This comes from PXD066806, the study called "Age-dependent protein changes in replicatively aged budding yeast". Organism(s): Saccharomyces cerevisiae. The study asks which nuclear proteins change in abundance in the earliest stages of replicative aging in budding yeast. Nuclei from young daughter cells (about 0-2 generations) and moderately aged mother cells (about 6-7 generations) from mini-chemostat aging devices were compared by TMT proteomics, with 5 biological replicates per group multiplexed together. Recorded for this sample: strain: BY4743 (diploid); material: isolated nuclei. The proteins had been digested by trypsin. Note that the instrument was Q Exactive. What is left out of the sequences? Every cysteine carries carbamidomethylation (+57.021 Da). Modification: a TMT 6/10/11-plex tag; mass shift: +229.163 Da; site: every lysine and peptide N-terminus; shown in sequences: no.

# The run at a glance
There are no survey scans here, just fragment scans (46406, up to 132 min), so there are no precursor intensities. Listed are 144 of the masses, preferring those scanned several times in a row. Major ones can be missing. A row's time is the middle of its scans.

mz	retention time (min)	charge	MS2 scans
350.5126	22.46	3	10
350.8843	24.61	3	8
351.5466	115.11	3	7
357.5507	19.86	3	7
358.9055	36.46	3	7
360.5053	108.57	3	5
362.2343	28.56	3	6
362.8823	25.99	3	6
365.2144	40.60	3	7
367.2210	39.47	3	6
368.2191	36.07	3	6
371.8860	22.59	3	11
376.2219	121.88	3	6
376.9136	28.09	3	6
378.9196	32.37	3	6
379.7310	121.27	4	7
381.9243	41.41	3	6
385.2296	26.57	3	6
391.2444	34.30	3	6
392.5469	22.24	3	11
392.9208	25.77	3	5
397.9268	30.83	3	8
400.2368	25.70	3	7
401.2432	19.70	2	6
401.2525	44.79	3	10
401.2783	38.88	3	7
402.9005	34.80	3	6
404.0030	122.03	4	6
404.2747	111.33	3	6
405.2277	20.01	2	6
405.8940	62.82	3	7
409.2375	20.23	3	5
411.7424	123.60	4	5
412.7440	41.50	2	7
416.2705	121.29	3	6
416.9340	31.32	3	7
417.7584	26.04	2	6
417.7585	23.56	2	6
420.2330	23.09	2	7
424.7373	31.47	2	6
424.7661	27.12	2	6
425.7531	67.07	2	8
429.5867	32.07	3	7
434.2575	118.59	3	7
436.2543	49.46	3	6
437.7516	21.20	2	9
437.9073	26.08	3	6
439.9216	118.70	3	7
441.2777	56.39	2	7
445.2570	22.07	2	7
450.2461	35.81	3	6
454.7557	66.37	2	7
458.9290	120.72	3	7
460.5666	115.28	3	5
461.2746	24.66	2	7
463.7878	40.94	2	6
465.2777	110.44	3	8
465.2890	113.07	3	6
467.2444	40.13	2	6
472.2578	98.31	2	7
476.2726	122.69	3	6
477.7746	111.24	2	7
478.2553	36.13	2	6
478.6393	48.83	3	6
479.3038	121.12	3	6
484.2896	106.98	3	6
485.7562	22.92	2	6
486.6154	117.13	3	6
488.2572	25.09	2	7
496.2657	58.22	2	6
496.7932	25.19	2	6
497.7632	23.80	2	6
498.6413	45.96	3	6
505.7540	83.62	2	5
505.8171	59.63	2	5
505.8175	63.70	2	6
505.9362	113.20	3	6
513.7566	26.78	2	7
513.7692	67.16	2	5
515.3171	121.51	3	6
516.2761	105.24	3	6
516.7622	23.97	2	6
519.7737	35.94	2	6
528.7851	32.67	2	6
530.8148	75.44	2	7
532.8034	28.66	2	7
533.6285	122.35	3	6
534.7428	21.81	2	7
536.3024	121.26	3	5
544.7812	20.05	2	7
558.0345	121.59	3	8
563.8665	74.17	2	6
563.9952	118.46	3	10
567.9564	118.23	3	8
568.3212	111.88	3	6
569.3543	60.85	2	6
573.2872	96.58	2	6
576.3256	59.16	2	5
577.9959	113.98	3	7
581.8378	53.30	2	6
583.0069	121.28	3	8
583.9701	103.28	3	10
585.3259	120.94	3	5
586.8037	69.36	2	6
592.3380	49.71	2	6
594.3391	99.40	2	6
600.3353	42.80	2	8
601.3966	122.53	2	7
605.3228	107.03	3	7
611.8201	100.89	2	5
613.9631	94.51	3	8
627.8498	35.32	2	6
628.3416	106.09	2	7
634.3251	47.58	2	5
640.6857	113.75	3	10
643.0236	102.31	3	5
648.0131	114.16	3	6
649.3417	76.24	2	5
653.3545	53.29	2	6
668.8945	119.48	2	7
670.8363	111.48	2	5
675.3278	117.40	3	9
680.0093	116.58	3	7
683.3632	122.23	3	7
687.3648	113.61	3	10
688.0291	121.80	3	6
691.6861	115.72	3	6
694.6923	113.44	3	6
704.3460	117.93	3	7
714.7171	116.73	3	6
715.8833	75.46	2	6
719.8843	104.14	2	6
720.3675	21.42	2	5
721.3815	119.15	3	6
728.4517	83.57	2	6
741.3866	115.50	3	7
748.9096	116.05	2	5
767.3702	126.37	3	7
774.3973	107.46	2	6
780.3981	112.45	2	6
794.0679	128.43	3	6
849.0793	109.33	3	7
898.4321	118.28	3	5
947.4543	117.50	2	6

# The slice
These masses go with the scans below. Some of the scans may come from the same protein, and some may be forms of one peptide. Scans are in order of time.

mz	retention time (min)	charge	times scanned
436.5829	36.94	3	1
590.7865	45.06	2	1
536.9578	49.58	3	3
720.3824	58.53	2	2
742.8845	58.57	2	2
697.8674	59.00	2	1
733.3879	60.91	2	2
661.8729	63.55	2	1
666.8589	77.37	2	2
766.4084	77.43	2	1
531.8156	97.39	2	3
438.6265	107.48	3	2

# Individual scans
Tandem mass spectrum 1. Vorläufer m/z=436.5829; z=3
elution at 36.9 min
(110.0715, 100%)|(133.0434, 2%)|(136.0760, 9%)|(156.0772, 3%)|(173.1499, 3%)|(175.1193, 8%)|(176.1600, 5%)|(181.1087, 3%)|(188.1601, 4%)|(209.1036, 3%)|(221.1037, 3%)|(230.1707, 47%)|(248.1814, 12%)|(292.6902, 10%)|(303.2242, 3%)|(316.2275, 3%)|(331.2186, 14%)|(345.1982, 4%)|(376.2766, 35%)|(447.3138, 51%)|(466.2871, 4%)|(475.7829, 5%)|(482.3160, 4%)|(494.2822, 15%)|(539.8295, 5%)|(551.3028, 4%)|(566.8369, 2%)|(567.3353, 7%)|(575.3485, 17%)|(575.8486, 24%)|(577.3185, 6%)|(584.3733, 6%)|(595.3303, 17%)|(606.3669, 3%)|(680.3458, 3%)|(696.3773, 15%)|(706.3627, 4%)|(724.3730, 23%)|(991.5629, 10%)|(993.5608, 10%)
Best hit: TYTEHAK - 0.99
Annotation: immonium H 110.0715, immonium Y 136.0760, internal-HA-28 181.1087, internal-HA 209.1036, intact tag 230.1707, y3(2+) 292.6902, a1 303.2242, b1 331.2186, y1 376.2766, y2 447.3138, a2 466.2871, b2 494.2822, a3 567.3353, b3-18 577.3185, y3 584.3733, b3 595.3303, a4 696.3773, b4-18 706.3627, b4 724.3730

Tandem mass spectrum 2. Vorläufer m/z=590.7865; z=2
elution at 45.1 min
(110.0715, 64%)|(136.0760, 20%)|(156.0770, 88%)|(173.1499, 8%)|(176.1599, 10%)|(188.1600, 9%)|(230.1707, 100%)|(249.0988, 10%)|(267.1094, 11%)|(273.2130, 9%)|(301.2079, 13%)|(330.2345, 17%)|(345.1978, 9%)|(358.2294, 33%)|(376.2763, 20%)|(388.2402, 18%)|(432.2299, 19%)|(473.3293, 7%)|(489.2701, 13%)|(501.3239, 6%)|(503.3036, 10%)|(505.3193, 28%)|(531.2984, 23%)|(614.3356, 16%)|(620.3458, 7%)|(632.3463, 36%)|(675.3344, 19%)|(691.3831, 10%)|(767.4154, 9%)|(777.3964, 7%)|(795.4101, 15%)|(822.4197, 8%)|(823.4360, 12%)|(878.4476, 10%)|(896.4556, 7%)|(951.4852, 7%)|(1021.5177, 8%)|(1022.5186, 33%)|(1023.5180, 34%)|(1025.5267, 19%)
Best hit: DSVTYTEH - 0.99
Annotation: immonium H 110.0715, immonium Y 136.0760, y1 156.0770, intact tag 230.1707, y2-18 267.1094, b1 345.1978, b2 432.2299, a3 503.3036, b3 531.2984, b4-18 614.3356, b4 632.3463, a5 767.4154, b5-18 777.3964, b5 795.4101, b6-18 878.4476, b6 896.4556

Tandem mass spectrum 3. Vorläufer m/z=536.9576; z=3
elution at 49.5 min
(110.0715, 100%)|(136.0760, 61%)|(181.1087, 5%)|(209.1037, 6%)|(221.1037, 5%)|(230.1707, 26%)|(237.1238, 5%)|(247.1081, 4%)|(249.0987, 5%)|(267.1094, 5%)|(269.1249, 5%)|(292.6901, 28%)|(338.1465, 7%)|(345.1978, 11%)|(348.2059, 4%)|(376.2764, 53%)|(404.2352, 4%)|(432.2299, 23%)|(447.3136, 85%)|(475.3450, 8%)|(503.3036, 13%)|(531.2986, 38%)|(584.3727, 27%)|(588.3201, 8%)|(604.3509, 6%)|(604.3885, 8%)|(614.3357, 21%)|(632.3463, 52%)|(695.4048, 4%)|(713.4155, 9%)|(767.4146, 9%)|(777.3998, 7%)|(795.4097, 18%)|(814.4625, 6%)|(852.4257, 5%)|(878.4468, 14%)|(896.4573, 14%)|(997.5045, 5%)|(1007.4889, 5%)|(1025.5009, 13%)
Compared with scan 1, the neutral mass is about 301.12 Da heavier. Shared peaks include that scan's y1, y2, y3 and y3(2+). Moved by the same mass: scan 1's b1 to 632.3463 (b4 here), b2 to 795.4097 (b5 here), b3 to 896.4573 (b6 here), b4 to 1025.5009 (b7 here).
Best hit: DSVTYTEHAK - 0.99
Annotation: immonium H 110.0715, immonium Y 136.0760, internal-HA-28 181.1087, internal-HA 209.1037, intact tag 230.1707, internal-EH-18 249.0987, internal-EH 267.1094, y3(2+) 292.6901, internal-EHA 338.1465, b1 345.1978, y4-18(2+) 348.2059, y1 376.2764, a2 404.2352, b2 432.2299, y2 447.3136, a3 503.3036, b3 531.2986, y3 584.3727, a4 604.3509, b4-18 614.3357, b4 632.3463, y4-18 695.4048, y4 713.4155, a5 767.4146, b5-18 777.3998, b5 795.4097, y5 814.4625, b6-18 878.4468, b6 896.4573, a7 997.5045, b7-18 1007.4889, b7 1025.5009

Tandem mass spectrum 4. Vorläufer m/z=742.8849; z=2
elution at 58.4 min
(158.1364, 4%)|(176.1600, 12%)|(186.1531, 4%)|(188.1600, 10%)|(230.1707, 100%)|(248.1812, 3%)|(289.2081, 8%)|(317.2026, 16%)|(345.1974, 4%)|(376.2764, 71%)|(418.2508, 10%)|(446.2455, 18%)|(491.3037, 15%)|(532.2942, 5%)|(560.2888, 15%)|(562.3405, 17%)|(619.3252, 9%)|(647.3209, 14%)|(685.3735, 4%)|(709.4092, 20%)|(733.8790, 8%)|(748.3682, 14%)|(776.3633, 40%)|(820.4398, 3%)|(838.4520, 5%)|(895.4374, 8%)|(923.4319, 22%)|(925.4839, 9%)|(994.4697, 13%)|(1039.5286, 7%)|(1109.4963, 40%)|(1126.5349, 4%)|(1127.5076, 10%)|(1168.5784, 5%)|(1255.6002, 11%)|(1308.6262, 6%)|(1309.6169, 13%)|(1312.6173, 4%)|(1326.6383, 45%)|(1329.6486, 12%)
Best hit: SENSEFADK - 0.99
Annotation: intact tag 230.1707, a1 289.2081, b1 317.2026, y1 376.2764, a2 418.2508, b2 446.2455, y2 491.3037, a3 532.2942, b3 560.2888, y3 562.3405, a4 619.3252, b4 647.3209, y4 709.4092, precursor-18(2+) 733.8790, a5 748.3682, b5 776.3633, y5-18 820.4398, y5 838.4520, a6 895.4374, b6 923.4319, y6 925.4839, b7 994.4697, y7 1039.5286, b8 1109.4963, y8 1168.5784

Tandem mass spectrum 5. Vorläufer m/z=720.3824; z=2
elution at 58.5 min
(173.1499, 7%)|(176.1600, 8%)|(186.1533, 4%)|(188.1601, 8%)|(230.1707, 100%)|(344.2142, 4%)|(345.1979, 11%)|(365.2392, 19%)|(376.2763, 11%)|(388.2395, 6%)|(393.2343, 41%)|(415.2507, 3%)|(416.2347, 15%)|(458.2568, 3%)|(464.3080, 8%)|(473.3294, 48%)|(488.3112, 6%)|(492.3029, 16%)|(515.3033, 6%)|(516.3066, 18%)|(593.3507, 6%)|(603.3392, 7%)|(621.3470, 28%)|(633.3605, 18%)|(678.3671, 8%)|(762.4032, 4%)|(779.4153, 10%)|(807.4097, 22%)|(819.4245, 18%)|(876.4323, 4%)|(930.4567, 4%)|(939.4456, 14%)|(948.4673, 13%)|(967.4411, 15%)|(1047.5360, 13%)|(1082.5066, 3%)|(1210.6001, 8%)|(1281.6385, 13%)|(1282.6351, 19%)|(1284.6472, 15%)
Best hit: YVEGECPK - 0.99
Annotation: intact tag 230.1707, a1 365.2392, y1 376.2763, b1 393.2343, a2 464.3080, y2 473.3294, b2 492.3029, a3 593.3507, b3-18 603.3392, b3 621.3470, y3 633.3605, b4 678.3671, y4 762.4032, a5 779.4153, b5 807.4097, y5 819.4245, y6-18 930.4567, a6 939.4456, y6 948.4673, b6 967.4411, y7 1047.5360

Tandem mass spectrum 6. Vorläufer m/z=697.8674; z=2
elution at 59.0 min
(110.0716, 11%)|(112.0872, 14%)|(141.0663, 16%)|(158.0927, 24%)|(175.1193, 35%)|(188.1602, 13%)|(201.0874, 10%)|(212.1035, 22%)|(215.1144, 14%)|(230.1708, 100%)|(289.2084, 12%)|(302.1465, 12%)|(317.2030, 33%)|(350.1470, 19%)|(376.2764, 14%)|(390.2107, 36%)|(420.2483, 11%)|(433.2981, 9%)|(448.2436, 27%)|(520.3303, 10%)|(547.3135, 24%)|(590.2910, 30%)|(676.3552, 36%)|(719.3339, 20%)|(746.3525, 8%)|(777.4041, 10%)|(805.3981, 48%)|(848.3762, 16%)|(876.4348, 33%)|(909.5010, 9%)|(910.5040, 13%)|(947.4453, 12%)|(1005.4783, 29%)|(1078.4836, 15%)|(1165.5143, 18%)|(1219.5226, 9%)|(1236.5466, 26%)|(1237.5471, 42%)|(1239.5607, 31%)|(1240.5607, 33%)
Best hit: SEEGNWSK - 0.55; alternatively other - 0.45
Annotation: intact tag 230.1708, a1 289.2084, b1 317.2030, y1 376.2764, b5 746.3525

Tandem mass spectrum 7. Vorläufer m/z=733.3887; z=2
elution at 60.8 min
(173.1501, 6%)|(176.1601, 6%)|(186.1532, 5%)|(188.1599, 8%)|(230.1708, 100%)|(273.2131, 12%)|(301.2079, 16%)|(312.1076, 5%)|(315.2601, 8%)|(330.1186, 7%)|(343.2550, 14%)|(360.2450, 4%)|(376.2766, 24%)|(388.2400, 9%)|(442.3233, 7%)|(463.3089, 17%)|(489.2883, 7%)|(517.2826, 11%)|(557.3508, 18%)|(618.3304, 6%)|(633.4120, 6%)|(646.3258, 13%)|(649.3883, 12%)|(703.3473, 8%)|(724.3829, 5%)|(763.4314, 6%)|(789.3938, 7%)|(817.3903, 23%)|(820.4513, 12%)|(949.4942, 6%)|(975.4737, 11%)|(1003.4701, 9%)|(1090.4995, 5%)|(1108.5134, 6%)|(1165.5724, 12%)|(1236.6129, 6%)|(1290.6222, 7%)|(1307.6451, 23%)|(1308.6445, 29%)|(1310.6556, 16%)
Best hit: ASEEGNWSK - 0.99
Annotation: intact tag 230.1708, a1 273.2131, b1 301.2079, a2 360.2450, y1 376.2766, b2 388.2400, y2 463.3089, a3 489.2883, b3 517.2826, a4 618.3304, b4 646.3258, y3 649.3883, b5 703.3473, precursor-18(2+) 724.3829, y4 763.4314, a6 789.3938, b6 817.3903, y5 820.4513, y6 949.4942, a7 975.4737, b7 1003.4701, b8 1090.4995, y8 1165.5724

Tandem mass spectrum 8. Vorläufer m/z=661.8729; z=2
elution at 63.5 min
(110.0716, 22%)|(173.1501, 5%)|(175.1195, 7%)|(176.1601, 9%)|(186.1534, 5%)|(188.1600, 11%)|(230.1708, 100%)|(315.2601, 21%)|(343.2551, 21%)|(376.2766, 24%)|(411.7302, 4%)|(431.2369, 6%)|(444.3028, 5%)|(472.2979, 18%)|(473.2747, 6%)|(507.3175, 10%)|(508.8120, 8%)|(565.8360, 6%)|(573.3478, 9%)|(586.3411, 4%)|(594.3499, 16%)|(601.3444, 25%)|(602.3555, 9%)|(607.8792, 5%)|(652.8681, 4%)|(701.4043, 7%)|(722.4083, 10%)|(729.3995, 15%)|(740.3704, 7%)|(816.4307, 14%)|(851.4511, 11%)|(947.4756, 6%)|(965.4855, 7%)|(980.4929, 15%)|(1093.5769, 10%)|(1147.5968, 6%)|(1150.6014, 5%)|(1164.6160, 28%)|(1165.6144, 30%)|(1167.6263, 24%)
Best hit: LEEQSMK - 0.99
Annotation: intact tag 230.1708, a1 315.2601, b1 343.2551, y1 376.2766, a2 444.3028, b2 472.2979, y2 507.3175, a3 573.3478, y3 594.3499, b3 601.3444, precursor-18(2+) 652.8681, a4 701.4043, y4 722.4083, b4 729.3995, b5 816.4307, y5 851.4511, b6 947.4756, y6 980.4929

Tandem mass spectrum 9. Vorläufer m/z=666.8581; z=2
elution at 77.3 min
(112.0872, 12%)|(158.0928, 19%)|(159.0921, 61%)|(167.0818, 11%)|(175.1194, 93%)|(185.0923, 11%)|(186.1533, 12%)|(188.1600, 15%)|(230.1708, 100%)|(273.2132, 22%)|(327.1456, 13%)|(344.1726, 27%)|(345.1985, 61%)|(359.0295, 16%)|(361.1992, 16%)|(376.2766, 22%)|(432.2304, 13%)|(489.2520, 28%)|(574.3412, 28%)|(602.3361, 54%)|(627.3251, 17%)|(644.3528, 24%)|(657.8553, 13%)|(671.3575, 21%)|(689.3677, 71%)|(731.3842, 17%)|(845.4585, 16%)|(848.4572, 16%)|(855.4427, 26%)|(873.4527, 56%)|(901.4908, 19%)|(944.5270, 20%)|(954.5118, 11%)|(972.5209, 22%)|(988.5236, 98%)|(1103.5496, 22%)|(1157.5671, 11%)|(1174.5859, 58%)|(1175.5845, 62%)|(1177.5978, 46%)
Best hit: DSGISPSVWR - 0.99
Annotation: immonium R-17 112.0872, y1-17 158.0928, immonium W 159.0921, internal-SP-18 167.0818, y1 175.1194, internal-SP 185.0923, intact tag 230.1708, y2-17 344.1726, b1 345.1985, y2 361.1992, b2 432.2304, b3 489.2520, a4 574.3412, b4 602.3361, y5-17 627.3251, y5 644.3528, precursor-18(2+) 657.8553, b5-18 671.3575, b5 689.3677, y6 731.3842, a7 845.4585, b7-18 855.4427, b7 873.4527, y8 901.4908, a8 944.5270, b8-18 954.5118, b8 972.5209, y9 988.5236

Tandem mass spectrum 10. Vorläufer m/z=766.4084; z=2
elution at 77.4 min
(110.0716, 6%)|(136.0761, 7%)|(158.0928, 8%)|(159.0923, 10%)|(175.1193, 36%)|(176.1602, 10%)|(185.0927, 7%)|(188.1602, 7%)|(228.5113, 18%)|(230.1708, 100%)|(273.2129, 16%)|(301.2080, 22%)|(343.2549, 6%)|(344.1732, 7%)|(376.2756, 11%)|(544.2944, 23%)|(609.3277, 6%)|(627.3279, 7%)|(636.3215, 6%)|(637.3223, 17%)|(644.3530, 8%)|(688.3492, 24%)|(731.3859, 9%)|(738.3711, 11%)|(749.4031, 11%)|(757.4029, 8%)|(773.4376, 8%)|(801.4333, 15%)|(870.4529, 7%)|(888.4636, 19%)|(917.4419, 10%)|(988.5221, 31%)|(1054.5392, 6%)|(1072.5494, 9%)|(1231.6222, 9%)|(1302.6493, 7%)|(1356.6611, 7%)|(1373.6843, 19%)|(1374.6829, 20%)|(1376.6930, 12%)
Against scan 9, this peptide measures about 199.10 Da heavier. The peaks in common include scan 9's y1, y5, y6 and y9. Moved by the same mass: scan 9's b1 to 544.2944 (b3 here), b3 to 688.3492 (b5 here), b4 to 801.4333 (b6 here), b5 to 888.4636 (b7 here), b7 to 1072.5494 (b9 here).
Best hit: AQDSGISPSVWR - 0.99
Annotation: y1-17 158.0928, immonium W 159.0923, y1 175.1193, internal-SP 185.0927, intact tag 230.1708, a1 273.2129, b1 301.2080, y2-17 344.1732, b3 544.2944, y5-17 627.3279, y5 644.3530, b5 688.3492, y6 731.3859, precursor-18(2+) 757.4029, a6 773.4376, b6 801.4333, b7-18 870.4529, b7 888.4636, y9 988.5221, b9-18 1054.5392, b9 1072.5494

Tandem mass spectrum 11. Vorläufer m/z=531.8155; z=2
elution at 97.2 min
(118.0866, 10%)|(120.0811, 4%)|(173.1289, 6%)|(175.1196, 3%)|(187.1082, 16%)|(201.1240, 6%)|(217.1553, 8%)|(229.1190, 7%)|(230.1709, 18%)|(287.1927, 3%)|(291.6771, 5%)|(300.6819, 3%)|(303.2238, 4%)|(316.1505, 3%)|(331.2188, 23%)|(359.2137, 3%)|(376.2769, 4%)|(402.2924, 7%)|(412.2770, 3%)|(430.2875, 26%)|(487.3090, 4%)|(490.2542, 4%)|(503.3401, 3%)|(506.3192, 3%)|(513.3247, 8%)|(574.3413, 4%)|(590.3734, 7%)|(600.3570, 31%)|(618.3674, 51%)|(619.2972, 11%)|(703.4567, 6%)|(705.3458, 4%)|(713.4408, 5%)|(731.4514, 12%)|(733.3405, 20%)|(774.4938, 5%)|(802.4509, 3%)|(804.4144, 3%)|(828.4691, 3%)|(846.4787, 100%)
Best hit: TVTSLDVV - 0.99
Annotation: y1 118.0866, internal-VT-28 173.1289, internal-VT 201.1240, y2 217.1553, internal-LD 229.1190, intact tag 230.1709, a1 303.2238, internal-SLD 316.1505, b1 331.2188, a2 402.2924, b2-18 412.2770, b2 430.2875, a3 503.3401, b3-18 513.3247, a4 590.3734, b4-18 600.3570, b4 618.3674, a5 703.4567, b5-18 713.4408, b5 731.4514, b6-18 828.4691, b6 846.4787

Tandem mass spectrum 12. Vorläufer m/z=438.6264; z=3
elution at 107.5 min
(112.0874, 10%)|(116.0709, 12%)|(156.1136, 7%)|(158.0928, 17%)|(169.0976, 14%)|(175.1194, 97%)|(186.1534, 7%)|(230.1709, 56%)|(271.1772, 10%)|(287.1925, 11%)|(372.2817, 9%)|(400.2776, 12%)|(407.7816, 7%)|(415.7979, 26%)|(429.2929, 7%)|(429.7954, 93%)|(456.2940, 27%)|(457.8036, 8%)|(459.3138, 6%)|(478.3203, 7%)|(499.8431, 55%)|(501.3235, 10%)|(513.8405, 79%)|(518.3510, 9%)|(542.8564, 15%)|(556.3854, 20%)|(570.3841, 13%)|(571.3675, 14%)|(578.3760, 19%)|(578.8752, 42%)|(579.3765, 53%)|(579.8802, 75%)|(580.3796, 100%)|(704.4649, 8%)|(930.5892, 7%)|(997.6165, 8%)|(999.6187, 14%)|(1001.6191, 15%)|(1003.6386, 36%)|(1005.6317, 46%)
Best hit: GITKPAIR - 0.99
Annotation: immonium R-17 112.0874, y1-17 158.0928, y1 175.1194, intact tag 230.1709, y2-17 271.1772, b1 287.1925, a2 372.2817, b2 400.2776, b4(2+) 429.7954, y4 456.2940, y6(2+) 457.8036, b5(2+) 478.3203, b3 501.3235, b6(2+) 513.8405, b7(2+) 570.3841

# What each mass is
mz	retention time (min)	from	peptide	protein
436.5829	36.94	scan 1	TYTEHAK	HHF1
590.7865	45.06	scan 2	DSVTYTEH	HHF1
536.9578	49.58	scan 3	DSVTYTEHAK	HHF1
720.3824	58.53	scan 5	YVEGECPK	MES1
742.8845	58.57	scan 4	SENSEFADK	PYC2 (or a close relative)
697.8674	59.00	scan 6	SEEGNWSK (uncertain)	MES1, if the peptide is right
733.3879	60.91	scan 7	ASEEGNWSK	MES1
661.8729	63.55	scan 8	LEEQSMK	MES1
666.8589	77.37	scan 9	DSGISPSVWR	MES1
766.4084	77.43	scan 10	AQDSGISPSVWR	MES1
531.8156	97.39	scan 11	TVTSLDVV	HHF1
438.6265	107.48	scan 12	GITKPAIR	HHF1

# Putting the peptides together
- Scans 1, 2, 3, 11 and 12: 5 peptides of Histone H4 (HHF1, P02309). These scans cover residues 29-36, 69-78 and 81-88 of its 103 residues.
- Scans 5, 7, 8, 9 and 10: 5 peptides of Methionine--tRNA ligase, cytoplasmic (MES1, P00958). These scans cover residues 311-317, 332-339, 400-408 and 539-550 of its 751 residues. Scan 6 may belong here too.